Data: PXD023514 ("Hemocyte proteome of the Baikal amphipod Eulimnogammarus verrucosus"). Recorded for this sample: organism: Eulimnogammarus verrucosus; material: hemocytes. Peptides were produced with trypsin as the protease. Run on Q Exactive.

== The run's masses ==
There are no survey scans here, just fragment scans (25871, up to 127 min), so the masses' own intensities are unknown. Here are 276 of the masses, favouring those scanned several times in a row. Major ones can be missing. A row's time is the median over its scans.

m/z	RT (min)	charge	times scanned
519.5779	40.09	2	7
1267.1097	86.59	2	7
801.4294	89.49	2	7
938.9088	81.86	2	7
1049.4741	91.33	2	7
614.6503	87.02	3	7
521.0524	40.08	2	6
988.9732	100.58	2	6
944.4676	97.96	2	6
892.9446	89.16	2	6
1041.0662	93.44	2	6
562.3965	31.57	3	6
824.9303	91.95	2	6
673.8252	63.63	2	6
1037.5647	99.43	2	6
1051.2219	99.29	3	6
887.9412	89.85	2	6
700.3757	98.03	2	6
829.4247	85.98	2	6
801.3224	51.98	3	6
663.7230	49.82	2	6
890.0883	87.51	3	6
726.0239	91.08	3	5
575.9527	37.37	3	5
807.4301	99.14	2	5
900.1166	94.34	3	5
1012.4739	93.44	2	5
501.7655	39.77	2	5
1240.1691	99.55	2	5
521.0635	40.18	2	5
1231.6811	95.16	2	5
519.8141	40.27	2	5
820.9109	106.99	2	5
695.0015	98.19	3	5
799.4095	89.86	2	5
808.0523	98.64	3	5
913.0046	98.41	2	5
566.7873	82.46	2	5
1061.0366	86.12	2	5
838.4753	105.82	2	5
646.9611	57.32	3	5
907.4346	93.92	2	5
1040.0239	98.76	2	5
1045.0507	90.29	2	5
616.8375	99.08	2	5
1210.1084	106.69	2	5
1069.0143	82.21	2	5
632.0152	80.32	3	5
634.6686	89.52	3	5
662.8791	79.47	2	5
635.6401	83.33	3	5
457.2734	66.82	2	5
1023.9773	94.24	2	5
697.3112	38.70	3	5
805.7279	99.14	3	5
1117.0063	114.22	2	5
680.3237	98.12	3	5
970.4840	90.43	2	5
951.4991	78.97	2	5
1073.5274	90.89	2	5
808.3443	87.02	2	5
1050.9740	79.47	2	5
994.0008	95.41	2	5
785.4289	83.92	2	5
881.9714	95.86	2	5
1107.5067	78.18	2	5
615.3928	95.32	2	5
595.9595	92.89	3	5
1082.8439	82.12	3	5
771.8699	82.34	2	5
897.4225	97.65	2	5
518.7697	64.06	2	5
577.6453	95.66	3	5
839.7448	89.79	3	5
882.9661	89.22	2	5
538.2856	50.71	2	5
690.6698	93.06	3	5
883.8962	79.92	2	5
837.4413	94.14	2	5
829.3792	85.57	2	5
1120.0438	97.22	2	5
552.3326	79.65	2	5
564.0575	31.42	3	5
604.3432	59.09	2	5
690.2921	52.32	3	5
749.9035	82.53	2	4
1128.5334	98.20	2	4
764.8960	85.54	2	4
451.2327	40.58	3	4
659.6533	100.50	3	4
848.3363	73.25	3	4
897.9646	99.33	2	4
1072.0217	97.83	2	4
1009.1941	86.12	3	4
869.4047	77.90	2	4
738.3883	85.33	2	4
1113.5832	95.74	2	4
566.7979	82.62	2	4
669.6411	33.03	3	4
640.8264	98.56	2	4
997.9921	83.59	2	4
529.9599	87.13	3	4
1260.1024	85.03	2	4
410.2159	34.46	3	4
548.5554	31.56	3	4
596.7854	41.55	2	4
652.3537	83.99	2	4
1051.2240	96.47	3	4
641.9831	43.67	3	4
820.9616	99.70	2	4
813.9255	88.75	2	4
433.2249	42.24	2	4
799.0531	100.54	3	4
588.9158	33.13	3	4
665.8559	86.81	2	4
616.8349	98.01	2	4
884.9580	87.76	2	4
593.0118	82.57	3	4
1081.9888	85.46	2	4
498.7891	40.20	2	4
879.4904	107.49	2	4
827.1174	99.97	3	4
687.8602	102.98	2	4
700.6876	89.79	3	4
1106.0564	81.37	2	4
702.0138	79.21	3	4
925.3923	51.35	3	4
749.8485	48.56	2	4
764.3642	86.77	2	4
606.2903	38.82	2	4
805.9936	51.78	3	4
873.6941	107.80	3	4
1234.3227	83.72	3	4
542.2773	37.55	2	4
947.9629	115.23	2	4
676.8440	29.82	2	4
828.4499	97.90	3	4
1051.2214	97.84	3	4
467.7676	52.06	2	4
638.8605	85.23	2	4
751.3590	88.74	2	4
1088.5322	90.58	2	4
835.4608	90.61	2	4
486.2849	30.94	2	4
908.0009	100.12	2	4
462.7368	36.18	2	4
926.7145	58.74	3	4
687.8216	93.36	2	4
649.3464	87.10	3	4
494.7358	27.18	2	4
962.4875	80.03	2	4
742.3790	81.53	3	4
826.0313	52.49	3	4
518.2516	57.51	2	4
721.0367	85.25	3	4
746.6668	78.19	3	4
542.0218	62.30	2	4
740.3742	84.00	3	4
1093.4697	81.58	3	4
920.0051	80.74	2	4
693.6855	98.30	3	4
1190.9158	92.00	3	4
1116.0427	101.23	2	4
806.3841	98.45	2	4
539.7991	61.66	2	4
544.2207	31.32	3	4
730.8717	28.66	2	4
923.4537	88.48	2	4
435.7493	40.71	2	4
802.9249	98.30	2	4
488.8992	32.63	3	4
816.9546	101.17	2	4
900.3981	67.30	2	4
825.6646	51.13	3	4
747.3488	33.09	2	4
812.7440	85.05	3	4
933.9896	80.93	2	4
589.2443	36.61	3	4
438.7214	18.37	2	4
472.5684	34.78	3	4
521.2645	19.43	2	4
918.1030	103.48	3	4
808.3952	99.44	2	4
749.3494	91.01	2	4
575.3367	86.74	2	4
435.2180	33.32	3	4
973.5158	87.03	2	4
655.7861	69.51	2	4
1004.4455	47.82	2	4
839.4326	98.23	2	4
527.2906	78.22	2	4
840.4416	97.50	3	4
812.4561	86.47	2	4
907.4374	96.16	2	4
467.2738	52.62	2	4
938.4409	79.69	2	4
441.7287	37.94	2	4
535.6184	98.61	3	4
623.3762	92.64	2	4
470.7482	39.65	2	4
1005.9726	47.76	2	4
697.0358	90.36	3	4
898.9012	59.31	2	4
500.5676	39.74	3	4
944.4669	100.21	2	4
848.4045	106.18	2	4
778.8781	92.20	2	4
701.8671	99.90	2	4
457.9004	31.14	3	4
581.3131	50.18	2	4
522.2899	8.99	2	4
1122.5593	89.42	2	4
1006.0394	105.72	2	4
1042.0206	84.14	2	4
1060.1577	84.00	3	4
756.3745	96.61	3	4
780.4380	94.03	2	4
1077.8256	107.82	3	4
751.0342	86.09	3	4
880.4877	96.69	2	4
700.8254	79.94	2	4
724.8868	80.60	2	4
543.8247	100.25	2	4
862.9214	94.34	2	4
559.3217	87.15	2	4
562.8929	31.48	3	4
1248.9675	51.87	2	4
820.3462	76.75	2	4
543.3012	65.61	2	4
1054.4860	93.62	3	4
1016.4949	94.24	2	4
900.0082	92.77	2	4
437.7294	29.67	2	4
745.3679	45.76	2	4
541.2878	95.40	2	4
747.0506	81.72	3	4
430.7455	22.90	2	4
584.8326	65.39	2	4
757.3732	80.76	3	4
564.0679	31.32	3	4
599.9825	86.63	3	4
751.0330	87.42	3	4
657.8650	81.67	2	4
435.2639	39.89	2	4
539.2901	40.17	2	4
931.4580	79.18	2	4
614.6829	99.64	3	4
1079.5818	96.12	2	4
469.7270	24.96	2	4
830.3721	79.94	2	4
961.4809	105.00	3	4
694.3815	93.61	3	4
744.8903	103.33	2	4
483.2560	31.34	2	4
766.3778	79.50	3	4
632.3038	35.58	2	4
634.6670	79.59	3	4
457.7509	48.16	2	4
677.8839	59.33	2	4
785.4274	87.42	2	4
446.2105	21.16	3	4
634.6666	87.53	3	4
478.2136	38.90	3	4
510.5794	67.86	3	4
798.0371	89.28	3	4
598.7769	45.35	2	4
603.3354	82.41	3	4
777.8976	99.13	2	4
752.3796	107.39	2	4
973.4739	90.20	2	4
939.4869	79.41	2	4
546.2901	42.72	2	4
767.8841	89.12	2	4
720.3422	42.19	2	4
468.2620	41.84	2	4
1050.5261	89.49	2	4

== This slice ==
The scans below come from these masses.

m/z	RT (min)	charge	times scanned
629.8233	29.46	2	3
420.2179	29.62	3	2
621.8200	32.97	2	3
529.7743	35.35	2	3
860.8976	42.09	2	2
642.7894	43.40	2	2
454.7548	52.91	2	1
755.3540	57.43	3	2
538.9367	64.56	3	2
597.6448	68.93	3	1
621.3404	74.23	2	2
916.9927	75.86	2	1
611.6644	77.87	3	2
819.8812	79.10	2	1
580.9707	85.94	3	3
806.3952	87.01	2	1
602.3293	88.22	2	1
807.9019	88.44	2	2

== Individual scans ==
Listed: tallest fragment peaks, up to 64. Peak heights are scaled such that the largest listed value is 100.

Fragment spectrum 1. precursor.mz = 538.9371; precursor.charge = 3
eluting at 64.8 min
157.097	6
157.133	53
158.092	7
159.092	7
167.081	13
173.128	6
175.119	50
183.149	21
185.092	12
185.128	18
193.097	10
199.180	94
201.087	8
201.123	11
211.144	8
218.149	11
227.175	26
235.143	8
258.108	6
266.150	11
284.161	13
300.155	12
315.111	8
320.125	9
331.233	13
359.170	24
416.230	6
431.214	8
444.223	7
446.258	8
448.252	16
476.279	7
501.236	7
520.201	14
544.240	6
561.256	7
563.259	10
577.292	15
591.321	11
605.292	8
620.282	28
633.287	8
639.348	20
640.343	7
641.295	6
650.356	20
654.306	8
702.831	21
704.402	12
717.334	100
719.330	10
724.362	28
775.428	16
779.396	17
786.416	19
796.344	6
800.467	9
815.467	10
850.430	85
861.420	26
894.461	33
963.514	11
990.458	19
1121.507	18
Proposed peptides:
1. LPPSVMEHFETATR (99%)
Annotated peaks: y1 = 175.119; y4 = 448.252; y5 = 577.292; y6 = 724.362; y7 = 861.420; y7 2+ = 431.214; y8 = 990.458; y9 = 1121.507; y9 2+ = 561.256; y11 2+ = 654.306; y12 2+ = 702.831; b2 = 211.144; y1-NH3 = 158.092; a2 = 183.149; internal PSV-H2O = 266.150; internal PSV = 284.161; internal PSVME = 544.240; internal PPSVME = 641.295

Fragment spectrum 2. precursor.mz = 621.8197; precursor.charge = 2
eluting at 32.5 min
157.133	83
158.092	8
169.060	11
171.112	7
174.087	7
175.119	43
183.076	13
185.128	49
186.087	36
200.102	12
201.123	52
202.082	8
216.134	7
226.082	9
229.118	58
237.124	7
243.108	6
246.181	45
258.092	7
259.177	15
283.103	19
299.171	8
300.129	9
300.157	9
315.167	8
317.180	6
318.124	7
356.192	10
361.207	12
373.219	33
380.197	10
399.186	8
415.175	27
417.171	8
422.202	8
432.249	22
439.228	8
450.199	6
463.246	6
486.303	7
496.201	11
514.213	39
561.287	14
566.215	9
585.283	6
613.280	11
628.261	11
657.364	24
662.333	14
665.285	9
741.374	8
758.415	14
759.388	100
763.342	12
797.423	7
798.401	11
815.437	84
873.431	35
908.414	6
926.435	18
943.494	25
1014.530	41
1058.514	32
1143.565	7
Proposed peptides:
1. ALGQNPTEADVK (99%)
Annotated peaks: y2 = 246.181; y3 = 361.207; y4 = 432.249; y5 = 561.287; y6 = 662.333; y7 = 759.388; y7 2+ = 380.197; y8 = 873.431; y10 = 1058.514; b2 = 185.128; y7-H2O = 741.374; a2 = 157.133; internal LGQ = 299.171; internal GQN = 300.129; internal PTEA = 399.186; internal PTEAD = 514.213; internal PTEADV = 613.280

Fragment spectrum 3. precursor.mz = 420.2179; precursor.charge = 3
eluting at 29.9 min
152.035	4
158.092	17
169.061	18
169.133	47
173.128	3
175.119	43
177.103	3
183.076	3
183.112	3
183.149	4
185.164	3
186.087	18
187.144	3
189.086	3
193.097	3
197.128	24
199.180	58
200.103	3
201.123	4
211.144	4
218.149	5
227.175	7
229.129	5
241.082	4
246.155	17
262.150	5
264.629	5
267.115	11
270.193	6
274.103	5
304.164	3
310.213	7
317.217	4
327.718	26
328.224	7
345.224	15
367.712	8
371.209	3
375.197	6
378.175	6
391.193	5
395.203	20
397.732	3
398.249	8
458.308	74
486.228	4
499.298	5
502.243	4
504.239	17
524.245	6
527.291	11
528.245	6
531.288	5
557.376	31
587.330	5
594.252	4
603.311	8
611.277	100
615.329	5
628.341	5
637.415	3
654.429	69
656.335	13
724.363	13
Proposed peptides:
1. RLQEEVEEAR (99%)
Annotated peaks: y1 = 175.119; y2 = 246.155; y3 = 375.197; y4 = 504.239; y5 = 603.311; b2 = 270.193; b3 = 398.249; b4 = 527.291; b5 = 656.335; y1-NH3 = 158.092; y2-NH3 = 229.129; y4-H2O = 486.228; a4 = 499.298; a5 = 628.341

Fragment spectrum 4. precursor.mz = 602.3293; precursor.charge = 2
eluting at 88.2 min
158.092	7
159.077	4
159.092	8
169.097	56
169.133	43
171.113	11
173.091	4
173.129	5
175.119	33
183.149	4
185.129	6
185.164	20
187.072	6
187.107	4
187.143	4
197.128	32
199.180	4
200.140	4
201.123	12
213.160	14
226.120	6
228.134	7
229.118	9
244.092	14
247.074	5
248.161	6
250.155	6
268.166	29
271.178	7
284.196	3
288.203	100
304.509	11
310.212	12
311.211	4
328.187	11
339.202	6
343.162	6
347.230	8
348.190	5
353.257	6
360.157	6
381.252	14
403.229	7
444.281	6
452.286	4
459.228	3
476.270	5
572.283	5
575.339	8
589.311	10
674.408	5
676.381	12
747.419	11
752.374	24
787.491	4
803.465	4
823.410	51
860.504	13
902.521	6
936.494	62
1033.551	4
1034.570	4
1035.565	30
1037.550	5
Proposed peptides:
1. APVLAYWDIR (99%)
Annotated peaks: y1 = 175.119; y2 = 288.203; y3 = 403.229; y4 = 589.311; y5 = 752.374; y6 = 823.410; y7 = 936.494; y8 = 1035.565; b2 = 169.097; b3 = 268.166; b4 = 381.252; b5 = 452.286; y1-NH3 = 158.092; y2-NH3 = 271.178; y4-NH3 = 572.283; b3-H2O = 250.155; a4 = 353.257; internal PV-CO = 169.133; internal LA = 185.129; internal VL-CO = 185.164; internal PV = 197.128; internal DI-CO = 201.123; internal VL = 213.160; internal DI = 229.118; internal VLA = 284.196; internal PVL = 310.212; internal LAY = 348.190; immonium W = 159.092

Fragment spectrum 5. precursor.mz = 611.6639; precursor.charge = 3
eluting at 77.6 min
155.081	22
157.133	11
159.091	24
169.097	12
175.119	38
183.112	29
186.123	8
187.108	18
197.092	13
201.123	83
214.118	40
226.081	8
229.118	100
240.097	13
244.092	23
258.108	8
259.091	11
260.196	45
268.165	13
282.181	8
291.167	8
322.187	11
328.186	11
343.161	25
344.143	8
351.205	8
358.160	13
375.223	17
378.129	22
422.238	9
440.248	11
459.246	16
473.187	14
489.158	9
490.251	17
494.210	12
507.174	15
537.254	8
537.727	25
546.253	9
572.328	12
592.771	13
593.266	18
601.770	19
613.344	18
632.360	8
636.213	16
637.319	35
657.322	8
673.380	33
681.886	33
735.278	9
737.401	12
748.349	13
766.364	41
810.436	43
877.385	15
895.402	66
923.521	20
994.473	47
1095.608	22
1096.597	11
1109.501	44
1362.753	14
Proposed peptides:
1. VNEQPGLTAIHTLFHR (99%)
Annotated peaks: y1 = 175.119; y3 = 459.246; y4 = 572.328; y5 = 673.380; y6 = 810.436; y7 = 923.521; y9 = 1095.608; y12 = 1362.753; y12 2+ = 681.886; b2 = 214.118; b3 = 343.161; y5-H2O 2+ = 328.186; y13-NH3 2+ = 737.401; b2-NH3 = 197.092; a2 = 186.123; internal PGL = 268.165; internal AIH = 322.187; internal PGLTA = 440.248

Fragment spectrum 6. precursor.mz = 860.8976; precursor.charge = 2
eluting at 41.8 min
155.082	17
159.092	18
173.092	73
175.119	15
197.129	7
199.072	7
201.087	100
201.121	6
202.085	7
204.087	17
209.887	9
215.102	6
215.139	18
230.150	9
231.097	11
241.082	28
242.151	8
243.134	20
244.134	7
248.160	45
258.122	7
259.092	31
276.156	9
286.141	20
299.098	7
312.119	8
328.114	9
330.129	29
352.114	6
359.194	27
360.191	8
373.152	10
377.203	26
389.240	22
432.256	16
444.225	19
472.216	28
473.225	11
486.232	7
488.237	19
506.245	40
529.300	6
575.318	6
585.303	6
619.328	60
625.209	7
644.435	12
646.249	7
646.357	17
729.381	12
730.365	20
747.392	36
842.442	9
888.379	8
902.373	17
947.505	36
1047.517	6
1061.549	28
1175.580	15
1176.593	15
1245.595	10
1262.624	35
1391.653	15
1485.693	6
Proposed peptides:
1. AEEESNNSLQLEETK (99%)
Annotated peaks: y2 = 248.160; y3 = 377.203; y4 = 506.245; y5 = 619.328; y6 = 747.392; y8 = 947.505; y9 = 1061.549; y10 = 1175.580; y11 = 1262.624; y12 = 1391.653; b2 = 201.087; b3 = 330.129; y2-H2O = 230.150; y3-H2O = 359.194; y4-H2O = 488.237; y6-H2O = 729.381; y6-NH3 = 730.365; y11-NH3 = 1245.595; b3-H2O = 312.119; a2 = 173.092; internal LE-CO = 215.139; internal ET = 231.097; internal EE-H2O = 241.082; internal LQ = 242.151; internal LE = 243.134; internal EE = 259.092; internal LEET = 473.225; y10 isotope = 1176.593

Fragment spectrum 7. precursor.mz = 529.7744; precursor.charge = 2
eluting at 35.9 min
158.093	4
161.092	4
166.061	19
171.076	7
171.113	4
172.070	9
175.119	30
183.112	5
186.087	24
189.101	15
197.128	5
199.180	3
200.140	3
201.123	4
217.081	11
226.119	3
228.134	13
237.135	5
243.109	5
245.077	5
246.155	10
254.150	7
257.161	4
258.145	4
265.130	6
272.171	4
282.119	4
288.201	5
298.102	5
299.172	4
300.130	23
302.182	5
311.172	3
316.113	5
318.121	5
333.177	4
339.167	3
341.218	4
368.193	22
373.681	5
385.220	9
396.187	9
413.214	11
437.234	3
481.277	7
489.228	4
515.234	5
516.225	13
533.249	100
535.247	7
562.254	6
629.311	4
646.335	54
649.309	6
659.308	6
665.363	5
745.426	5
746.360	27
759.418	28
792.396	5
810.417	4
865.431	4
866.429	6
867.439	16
Proposed peptides:
1. GGGQIIPTC(cam)R (99%)
Annotated peaks: y1 = 175.119; y4 = 533.249; y5 = 646.335; y6 = 759.418; b3 = 172.070; b4 = 300.130; b5 = 413.214; y1-NH3 = 158.093; y2-NH3 = 318.121; y4-H2O = 515.234; y4-NH3 = 516.225; y5-NH3 = 629.311; b4-H2O = 282.119; b5-NH3 = 396.187; a5 = 385.220; internal GQ = 186.087; internal GGQ = 243.109; internal GQI = 299.172

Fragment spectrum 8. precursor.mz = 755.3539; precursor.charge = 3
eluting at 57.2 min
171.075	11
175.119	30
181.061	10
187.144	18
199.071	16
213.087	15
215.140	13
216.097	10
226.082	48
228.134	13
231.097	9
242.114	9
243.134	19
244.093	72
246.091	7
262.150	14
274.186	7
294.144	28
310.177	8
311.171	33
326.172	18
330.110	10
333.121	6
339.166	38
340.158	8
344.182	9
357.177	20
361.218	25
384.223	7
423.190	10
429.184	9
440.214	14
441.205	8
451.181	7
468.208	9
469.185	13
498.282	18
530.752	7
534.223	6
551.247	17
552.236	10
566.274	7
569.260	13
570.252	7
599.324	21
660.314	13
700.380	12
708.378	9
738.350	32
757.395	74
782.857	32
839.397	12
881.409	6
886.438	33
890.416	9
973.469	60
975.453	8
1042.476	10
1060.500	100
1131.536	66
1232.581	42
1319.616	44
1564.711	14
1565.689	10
Proposed peptides:
1. ENLEAFGGMSLASAEGTTHSVR (90%)
Annotated peaks: y1 = 175.119; y2 = 274.186; y3 = 361.218; y4 = 498.282; y5 = 599.324; y6 = 700.380; y7 = 757.395; y8 = 886.438; b2 = 244.093; b3 = 357.177; b16 = 1564.711; y18-NH3 2+ = 881.409; b2-H2O = 226.082; b3-H2O = 339.166; b4-H2O = 468.208; b4-NH3 = 469.185; a2 = 216.097; internal GGM = 246.091; internal GGMS = 333.121

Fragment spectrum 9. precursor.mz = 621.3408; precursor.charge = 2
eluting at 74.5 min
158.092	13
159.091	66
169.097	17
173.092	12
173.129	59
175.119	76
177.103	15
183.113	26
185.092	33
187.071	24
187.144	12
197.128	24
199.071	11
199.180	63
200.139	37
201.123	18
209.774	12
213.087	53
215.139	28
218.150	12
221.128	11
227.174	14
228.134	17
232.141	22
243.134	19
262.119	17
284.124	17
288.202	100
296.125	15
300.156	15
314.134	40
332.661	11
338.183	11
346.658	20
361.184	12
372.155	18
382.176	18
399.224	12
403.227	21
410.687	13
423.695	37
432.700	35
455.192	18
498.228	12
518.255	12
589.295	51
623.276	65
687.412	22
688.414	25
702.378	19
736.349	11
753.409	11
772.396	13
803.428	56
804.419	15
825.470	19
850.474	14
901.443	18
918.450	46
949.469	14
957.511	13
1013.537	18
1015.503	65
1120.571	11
Proposed peptides:
1. LIPDTIADDIR (99%)
Annotated peaks: y1 = 175.119; y2 = 288.202; y3 = 403.227; y4 = 518.255; y5 = 589.295; y6 = 702.378; y7 = 803.428; y8 = 918.450; y9 = 1015.503; b2 = 227.174; y1-NH3 = 158.092; a2 = 199.180; internal PDT-H2O = 296.125; internal IAD = 300.156; internal PDT = 314.134

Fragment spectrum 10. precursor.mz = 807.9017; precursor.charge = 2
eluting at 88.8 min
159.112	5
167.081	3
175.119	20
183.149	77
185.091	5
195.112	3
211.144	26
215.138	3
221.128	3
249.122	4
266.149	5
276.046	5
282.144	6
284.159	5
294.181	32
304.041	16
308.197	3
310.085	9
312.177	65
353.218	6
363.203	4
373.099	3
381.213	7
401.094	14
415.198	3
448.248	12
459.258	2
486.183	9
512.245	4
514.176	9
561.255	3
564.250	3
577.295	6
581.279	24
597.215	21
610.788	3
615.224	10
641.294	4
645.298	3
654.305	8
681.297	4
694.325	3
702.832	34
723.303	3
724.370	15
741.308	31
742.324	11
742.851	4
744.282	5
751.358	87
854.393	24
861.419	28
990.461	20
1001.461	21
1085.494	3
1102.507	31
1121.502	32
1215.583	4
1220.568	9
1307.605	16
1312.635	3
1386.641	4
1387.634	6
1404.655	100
Same neutral mass as scan 1, at another charge, but 24 min later. The peaks in common include scan 1's y4, y5, y7, y8, y9, y9 2+, y11 2+ and y12 2+.
Proposed peptides:
1. LPPSVMEHFETATR (99%)
Annotated peaks: y1 = 175.119; y4 = 448.248; y5 = 577.295; y7 = 861.419; y8 = 990.461; y9 = 1121.502; y9 2+ = 561.255; y10 = 1220.568; y10 2+ = 610.788; y11 = 1307.605; y11 2+ = 654.305; y12 = 1404.655; y12 2+ = 702.832; y13 2+ = 751.358; b2 = 211.144; b3 = 308.197; y11-H2O 2+ = 645.298; y12-H2O = 1386.641; y12-NH3 = 1387.634; y12-NH3 2+ = 694.325; y13-NH3 2+ = 742.851; a2 = 183.149; internal PS-H2O = 167.081; internal PS = 185.091; internal PP = 195.112; internal PSV-H2O = 266.149; internal PPS = 282.144; internal PSV = 284.159; internal PPSV = 381.213; internal PSVM = 415.198; internal PPSVME = 641.294; internal PSVMEH = 681.297

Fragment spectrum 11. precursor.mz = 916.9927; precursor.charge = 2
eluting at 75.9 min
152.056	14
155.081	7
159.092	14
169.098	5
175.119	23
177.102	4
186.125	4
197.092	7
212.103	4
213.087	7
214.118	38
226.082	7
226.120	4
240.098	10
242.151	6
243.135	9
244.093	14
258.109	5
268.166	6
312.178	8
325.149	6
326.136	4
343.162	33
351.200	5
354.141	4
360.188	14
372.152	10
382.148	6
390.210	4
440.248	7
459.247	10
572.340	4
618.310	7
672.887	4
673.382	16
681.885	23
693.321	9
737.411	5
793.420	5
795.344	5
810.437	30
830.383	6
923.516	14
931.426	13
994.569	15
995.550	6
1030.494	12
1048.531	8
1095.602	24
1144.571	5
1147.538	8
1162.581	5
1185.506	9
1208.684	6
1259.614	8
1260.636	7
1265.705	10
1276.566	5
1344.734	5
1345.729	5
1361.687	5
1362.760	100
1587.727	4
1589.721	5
The same neutral mass as scan 5, at another charge, but 2 min earlier. Shared peaks include scan 5's y3, y4, y5, y6, y7, y9, y12 and y12 2+.
Proposed peptides:
1. VNEQPGLTAIHTLFHR (99%)
Annotated peaks: y1 = 175.119; y2 = 312.178; y3 = 459.247; y4 = 572.340; y5 = 673.382; y6 = 810.437; y7 = 923.516; y8 = 994.569; y9 = 1095.602; y10 = 1208.684; y11 = 1265.705; y12 = 1362.760; y12 2+ = 681.885; b2 = 214.118; b3 = 343.162; y6-NH3 = 793.420; y12-H2O = 1344.734; y12-NH3 = 1345.729; y12-H2O 2+ = 672.887; y13-NH3 2+ = 737.411; b2-NH3 = 197.092; b3-H2O = 325.149; b3-NH3 = 326.136; a2 = 186.125; internal PG = 155.081; internal NE-H2O = 226.082; internal QP = 226.120; internal EQ-H2O = 240.098; internal NE = 244.093; internal EQ = 258.109; internal PGL = 268.166; internal NEQ-H2O = 354.141; internal NEQ = 372.152; internal PGLTA = 440.248

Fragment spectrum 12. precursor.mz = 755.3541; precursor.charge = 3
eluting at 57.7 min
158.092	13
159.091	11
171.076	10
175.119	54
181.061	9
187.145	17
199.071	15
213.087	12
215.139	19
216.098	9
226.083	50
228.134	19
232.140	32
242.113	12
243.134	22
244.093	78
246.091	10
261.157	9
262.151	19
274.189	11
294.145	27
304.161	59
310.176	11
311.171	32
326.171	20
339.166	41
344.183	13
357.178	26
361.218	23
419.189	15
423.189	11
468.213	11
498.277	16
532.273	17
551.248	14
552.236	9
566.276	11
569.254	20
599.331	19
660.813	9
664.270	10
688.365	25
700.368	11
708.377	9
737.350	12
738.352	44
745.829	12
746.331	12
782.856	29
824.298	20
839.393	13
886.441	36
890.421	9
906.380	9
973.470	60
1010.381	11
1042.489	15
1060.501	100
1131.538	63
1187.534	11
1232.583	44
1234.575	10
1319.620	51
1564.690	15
The same precursor as scan 8. Shared peaks include scan 8's b16, y1, y2, y3, y4, y5, y6 and y8.
Proposed peptides:
1. ENLEAFGGMSLASAEGTTHSVR (90%)
Annotated peaks: y1 = 175.119; y2 = 274.189; y3 = 361.218; y4 = 498.277; y5 = 599.331; y6 = 700.368; y8 = 886.441; b2 = 244.093; b3 = 357.178; b16 = 1564.690; y1-NH3 = 158.092; b2-H2O = 226.083; b3-H2O = 339.166; b4-H2O = 468.213; a2 = 216.098; internal GGM = 246.091

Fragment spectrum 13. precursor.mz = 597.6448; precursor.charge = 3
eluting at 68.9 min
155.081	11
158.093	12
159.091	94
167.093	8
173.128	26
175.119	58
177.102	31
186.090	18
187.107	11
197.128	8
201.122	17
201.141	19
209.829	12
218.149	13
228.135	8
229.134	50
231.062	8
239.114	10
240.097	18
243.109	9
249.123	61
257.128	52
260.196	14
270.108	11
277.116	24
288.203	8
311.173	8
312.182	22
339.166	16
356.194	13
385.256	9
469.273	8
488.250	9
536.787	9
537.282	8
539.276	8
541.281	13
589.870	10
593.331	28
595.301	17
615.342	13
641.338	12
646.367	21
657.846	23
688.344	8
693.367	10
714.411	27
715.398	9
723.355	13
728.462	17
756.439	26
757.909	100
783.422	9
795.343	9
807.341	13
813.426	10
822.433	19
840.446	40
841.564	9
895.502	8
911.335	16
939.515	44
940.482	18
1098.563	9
Proposed peptides:
1. FESLELC(cam)RPVLSQGR (99%)
Annotated peaks: y1 = 175.119; y7 = 756.439; y9 2+ = 536.787; y10 2+ = 593.331; y11 2+ = 657.846; y13 2+ = 757.909; y14 2+ = 822.433; b2 = 277.116; y1-NH3 = 158.093; y8-NH3 = 895.502; y14-H2O 2+ = 813.426; a2 = 249.123

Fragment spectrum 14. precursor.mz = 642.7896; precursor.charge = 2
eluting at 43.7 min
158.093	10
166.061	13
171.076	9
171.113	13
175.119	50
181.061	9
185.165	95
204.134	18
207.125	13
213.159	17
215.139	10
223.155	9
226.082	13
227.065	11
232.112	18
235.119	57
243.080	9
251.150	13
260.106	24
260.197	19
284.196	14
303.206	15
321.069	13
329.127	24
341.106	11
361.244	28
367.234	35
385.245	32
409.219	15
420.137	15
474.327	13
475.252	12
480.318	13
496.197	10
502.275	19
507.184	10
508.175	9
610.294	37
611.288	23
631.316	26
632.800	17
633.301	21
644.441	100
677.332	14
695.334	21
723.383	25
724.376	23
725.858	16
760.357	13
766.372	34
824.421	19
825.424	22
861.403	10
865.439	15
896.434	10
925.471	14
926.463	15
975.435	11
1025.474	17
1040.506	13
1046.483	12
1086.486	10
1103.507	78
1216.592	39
Proposed peptides:
1. VC(cam)C(cam)VAGYGDVGK (90%)
Annotated peaks: y2 = 204.134; y3 = 303.206; y5 = 475.252; y7 = 695.334; y8 = 766.372; y9 = 865.439; y10 = 1025.474; b2 = 260.106; b3 = 420.137; y7-H2O = 677.332; a2 = 232.112

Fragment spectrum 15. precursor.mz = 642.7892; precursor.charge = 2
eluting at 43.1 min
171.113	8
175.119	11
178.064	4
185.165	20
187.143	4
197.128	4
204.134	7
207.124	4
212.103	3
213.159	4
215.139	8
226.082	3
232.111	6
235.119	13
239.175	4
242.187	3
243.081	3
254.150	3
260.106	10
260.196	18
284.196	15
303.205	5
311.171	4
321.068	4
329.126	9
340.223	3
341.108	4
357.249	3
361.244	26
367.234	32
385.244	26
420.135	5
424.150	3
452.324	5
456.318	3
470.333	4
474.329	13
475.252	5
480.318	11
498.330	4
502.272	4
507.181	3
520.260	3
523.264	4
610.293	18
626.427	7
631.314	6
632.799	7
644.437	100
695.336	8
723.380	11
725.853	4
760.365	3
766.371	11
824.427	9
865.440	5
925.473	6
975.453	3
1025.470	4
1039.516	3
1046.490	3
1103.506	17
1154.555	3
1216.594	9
Same precursor as scan 14. Recurring here: scan 14's b3, y2, y3, y5, y7, y8, y9 and y10.
Proposed peptides:
1. VC(cam)C(cam)VAGYGDVGK (90%)
Annotated peaks: y2 = 204.134; y3 = 303.205; y5 = 475.252; y7 = 695.336; y8 = 766.371; y9 = 865.440; y10 = 1025.470; b2 = 260.106; b3 = 420.135; a2 = 232.111

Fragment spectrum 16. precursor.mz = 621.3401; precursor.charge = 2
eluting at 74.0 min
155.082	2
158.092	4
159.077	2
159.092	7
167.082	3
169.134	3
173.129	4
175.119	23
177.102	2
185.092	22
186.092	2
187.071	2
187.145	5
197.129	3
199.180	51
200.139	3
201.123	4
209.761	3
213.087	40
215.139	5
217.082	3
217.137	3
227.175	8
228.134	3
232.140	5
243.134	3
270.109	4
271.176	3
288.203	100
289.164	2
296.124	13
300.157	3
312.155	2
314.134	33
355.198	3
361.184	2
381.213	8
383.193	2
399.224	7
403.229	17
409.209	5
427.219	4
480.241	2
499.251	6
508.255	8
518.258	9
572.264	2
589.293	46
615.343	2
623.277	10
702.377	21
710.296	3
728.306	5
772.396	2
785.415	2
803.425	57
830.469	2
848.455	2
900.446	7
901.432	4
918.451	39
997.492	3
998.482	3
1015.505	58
The same precursor as scan 9. Recurring here: that scan's y2, y3, y4, y5, y6, y7, y8 and y9.
Proposed peptides:
1. LIPDTIADDIR (99%)
Annotated peaks: y1 = 175.119; y2 = 288.203; y3 = 403.229; y4 = 518.258; y5 = 589.293; y6 = 702.377; y7 = 803.425; y8 = 918.451; y9 = 1015.505; y9 2+ = 508.255; b2 = 227.175; y1-NH3 = 158.092; y2-NH3 = 271.176; y5-NH3 = 572.264; y7-H2O = 785.415; y8-H2O = 900.446; y8-NH3 = 901.432; y9-H2O = 997.492; y9-NH3 = 998.482; y9-H2O 2+ = 499.251; a2 = 199.180; internal AD-CO = 159.077; internal PD-CO = 185.092; internal AD = 187.071; internal TI-CO = 187.145; internal TI-H2O = 197.129; internal PD = 213.087; internal TI = 215.139; internal DT = 217.082; internal PDT-H2O = 296.124; internal IAD = 300.157; internal PDT = 314.134; internal IPDT = 427.219

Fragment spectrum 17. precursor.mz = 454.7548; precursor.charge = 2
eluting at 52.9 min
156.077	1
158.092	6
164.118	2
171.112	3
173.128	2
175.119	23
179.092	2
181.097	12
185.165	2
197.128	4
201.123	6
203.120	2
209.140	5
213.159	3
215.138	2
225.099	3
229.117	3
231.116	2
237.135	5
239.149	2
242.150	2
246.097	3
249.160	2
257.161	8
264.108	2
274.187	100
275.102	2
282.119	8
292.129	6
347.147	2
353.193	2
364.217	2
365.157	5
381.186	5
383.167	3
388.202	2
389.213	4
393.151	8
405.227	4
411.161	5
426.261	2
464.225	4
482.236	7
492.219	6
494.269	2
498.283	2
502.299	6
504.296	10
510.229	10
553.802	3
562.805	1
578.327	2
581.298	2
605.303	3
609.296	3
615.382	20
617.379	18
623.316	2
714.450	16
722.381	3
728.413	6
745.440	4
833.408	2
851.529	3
Proposed peptides:
1. YQIVMVR (99%)
Annotated peaks: y1 = 175.119; y2 = 274.187; y3 = 405.227; y4 = 504.296; y5 = 617.379; y6 = 745.440; b2 = 292.129; y1-NH3 = 158.092; y2-NH3 = 257.161; y3-NH3 = 388.202; y6-NH3 = 728.413; b2-NH3 = 275.102; internal IV-CO = 185.165; internal VM-CO = 203.120; internal IV = 213.159; internal VM = 231.116; internal QI = 242.150

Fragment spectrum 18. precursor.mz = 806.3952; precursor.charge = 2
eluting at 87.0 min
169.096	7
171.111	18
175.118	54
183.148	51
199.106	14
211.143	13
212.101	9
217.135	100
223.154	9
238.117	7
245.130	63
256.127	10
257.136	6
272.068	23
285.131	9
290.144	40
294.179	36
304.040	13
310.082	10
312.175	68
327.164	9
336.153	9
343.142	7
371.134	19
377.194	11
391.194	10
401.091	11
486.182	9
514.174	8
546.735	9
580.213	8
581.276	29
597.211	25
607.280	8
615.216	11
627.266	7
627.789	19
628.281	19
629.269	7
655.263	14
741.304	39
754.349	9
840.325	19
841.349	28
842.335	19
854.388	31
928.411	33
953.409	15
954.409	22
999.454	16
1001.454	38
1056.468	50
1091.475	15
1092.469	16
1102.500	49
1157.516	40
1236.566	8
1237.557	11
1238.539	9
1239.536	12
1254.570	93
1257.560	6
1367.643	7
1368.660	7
Proposed peptides:
1. MILPTGASSFTEAMR (99%)
Annotated peaks: y1 = 175.118; y3 = 377.194; y5 = 607.280; y6 = 754.349; y8 = 928.411; y9 = 999.454; y10 = 1056.468; y11 = 1157.516; y12 = 1254.570; y12 2+ = 627.789; y13 = 1367.643; b2 = 245.130; y12-H2O = 1236.566; a2 = 217.135; internal PTG-H2O = 238.117; internal PTG = 256.127; internal PTGA = 327.164; internal SFT = 336.153

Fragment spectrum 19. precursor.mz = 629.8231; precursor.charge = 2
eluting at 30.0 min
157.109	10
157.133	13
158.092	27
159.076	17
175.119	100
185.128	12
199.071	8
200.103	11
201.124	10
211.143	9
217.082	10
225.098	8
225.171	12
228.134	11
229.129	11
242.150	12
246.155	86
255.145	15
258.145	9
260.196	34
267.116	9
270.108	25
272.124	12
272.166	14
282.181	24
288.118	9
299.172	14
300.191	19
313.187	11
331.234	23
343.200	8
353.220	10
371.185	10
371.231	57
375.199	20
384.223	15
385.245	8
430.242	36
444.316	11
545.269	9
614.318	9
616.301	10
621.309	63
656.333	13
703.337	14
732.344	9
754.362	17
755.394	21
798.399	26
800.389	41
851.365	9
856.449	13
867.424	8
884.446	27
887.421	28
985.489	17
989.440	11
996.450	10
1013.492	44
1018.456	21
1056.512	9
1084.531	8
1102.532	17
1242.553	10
Same neutral mass as scan 3, in a different charge state and at about the same time. Recurring here: that scan's b5, y1, y2 and y3.
Proposed peptides:
1. RLQEEVEEAR (99%)
Annotated peaks: y1 = 175.119; y2 = 246.155; y3 = 375.199; y6 = 732.344; y8 = 989.440; y9 = 1102.532; b5 = 656.333; b6 = 755.394; b7 = 884.446; b8 = 1013.492; b9 = 1084.531; y1-H2O = 157.109; y1-NH3 = 158.092; y2-NH3 = 229.129; b7-NH3 = 867.424; b8-NH3 = 996.450; a7 = 856.449; a8 = 985.489; parent-NH3 2+ = 621.309

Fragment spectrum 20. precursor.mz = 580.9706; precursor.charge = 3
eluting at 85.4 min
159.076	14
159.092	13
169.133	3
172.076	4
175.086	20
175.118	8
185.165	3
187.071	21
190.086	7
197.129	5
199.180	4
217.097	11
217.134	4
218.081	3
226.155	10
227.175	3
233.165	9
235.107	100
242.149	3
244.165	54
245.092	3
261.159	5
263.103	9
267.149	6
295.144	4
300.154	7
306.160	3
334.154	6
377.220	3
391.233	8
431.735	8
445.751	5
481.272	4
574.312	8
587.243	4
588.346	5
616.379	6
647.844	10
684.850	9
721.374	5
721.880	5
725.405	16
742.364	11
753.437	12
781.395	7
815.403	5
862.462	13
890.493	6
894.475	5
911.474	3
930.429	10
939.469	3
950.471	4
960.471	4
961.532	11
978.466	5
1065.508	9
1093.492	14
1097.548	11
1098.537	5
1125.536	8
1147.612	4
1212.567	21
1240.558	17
Proposed peptides:
1. GELFFWAHHQLTVR (65%)
2. GELFFWVHHQLTAR (25%)
Annotated peaks, taking the likeliest candidate: y1 = 175.118; y5 = 616.379; y6 = 753.437; y6 2+ = 377.220; y7 = 890.493; y7 2+ = 445.751; y8 = 961.532; y8 2+ = 481.272; y9 = 1147.612; y9 2+ = 574.312; y10 2+ = 647.844; y11 2+ = 721.374; b2 = 187.071; b3 = 300.154; b9 = 1125.536; a2 = 159.076; immonium W = 159.092; y11 2+ isotope = 721.880

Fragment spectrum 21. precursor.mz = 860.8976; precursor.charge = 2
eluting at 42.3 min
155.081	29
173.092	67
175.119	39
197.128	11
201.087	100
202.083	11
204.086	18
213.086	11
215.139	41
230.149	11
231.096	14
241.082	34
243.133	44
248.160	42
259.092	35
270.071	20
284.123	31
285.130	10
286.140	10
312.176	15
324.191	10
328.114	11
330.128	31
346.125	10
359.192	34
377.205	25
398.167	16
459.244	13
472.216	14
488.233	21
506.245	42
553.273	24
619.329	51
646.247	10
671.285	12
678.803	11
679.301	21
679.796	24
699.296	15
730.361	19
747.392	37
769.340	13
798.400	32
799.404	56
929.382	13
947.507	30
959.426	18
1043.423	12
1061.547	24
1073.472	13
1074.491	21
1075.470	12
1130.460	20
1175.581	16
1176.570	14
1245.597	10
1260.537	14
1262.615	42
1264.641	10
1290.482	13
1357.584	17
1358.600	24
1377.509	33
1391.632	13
The same precursor as scan 6. The peaks in common include that scan's y3, y4, y5, y6, y8, y9, y10 and y11.
Proposed peptides:
1. AEEESNNSLQLEETK (99%)
Annotated peaks: y2 = 248.160; y3 = 377.205; y4 = 506.245; y5 = 619.329; y6 = 747.392; y8 = 947.507; y9 = 1061.547; y10 = 1175.581; y11 = 1262.615; b2 = 201.087; b3 = 330.128; y2-H2O = 230.149; y3-H2O = 359.192; y4-H2O = 488.233; y6-NH3 = 730.361; y11-NH3 = 1245.597; a2 = 173.092; internal EES-H2O = 328.114; internal EES = 346.125

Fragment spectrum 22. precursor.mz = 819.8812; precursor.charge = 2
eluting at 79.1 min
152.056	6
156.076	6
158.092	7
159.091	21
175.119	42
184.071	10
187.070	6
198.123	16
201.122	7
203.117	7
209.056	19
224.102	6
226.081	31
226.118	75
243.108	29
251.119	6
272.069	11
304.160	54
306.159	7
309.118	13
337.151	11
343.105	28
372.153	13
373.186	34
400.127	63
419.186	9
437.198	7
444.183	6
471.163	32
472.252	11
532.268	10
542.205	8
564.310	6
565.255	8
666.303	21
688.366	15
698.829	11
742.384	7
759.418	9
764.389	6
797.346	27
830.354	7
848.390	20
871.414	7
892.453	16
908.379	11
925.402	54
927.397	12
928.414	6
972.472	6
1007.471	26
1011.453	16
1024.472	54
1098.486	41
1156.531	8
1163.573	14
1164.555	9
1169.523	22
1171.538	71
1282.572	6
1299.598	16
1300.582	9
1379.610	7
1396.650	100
Proposed peptides:
1. NQPQFVQMTQMMR (99%)
Annotated peaks: y1 = 175.119; y2 = 306.159; y3 = 437.198; y4 = 565.255; y5 = 666.303; y6 = 797.346; y7 = 925.402; y8 = 1024.472; y9 = 1171.538; y10 = 1299.598; y11 = 1396.650; y11 2+ = 698.829; b2 = 243.108; y1-NH3 = 158.092; y3-H2O = 419.186; y7-NH3 = 908.379; y10-NH3 = 1282.572; b2-NH3 = 226.081; internal QP-CO = 198.123; internal QP = 226.118; internal PQF = 373.186; internal PQFV = 472.252

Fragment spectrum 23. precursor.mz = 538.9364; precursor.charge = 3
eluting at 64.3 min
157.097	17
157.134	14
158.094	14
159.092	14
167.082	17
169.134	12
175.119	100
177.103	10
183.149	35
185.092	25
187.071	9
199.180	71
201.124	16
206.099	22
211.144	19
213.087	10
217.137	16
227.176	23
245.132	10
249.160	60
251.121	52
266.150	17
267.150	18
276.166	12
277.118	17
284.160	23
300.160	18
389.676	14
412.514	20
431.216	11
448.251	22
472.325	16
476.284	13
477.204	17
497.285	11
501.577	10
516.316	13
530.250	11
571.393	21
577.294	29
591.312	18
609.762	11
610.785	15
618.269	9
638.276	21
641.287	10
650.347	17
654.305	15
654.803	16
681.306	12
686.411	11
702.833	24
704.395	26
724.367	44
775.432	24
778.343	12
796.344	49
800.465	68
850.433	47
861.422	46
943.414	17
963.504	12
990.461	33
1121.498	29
Same neutral mass as scan 10, at another charge, but 24 min earlier. Recurring here: scan 10's y4, y5, y7, y8, y9, y10 2+, y11 2+ and y12 2+.
Proposed peptides:
1. LPPSVMEHFETATR (99%)
Annotated peaks: y1 = 175.119; y2 = 276.166; y4 = 448.251; y5 = 577.294; y6 = 724.367; y7 = 861.422; y7 2+ = 431.216; y8 = 990.461; y9 = 1121.498; y10 2+ = 610.785; y11 2+ = 654.305; y12 2+ = 702.833; b2 = 211.144; y1-NH3 = 158.094; b5-H2O = 476.284; a2 = 183.149; internal PSV-H2O = 266.150; internal PSV = 284.160; internal PSVMEH = 681.306; y11 2+ isotope = 654.803

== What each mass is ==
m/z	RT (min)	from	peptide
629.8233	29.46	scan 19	RLQEEVEEAR
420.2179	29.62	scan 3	RLQEEVEEAR
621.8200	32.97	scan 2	ALGQNPTEADVK
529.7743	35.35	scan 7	GGGQIIPTC(cam)R
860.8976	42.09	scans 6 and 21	AEEESNNSLQLEETK
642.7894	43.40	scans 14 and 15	VC(cam)C(cam)VAGYGDVGK
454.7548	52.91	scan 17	YQIVMVR
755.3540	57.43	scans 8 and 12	ENLEAFGGMSLASAEGTTHSVR
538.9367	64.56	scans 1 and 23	LPPSVMEHFETATR
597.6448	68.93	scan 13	FESLELC(cam)RPVLSQGR
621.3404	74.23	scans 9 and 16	LIPDTIADDIR
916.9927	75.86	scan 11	VNEQPGLTAIHTLFHR
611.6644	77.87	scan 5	VNEQPGLTAIHTLFHR
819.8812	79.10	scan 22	NQPQFVQMTQMMR
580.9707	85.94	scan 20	GELFFWAHHQLTVR (uncertain)
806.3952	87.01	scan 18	MILPTGASSFTEAMR
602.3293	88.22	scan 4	APVLAYWDIR
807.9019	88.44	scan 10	LPPSVMEHFETATR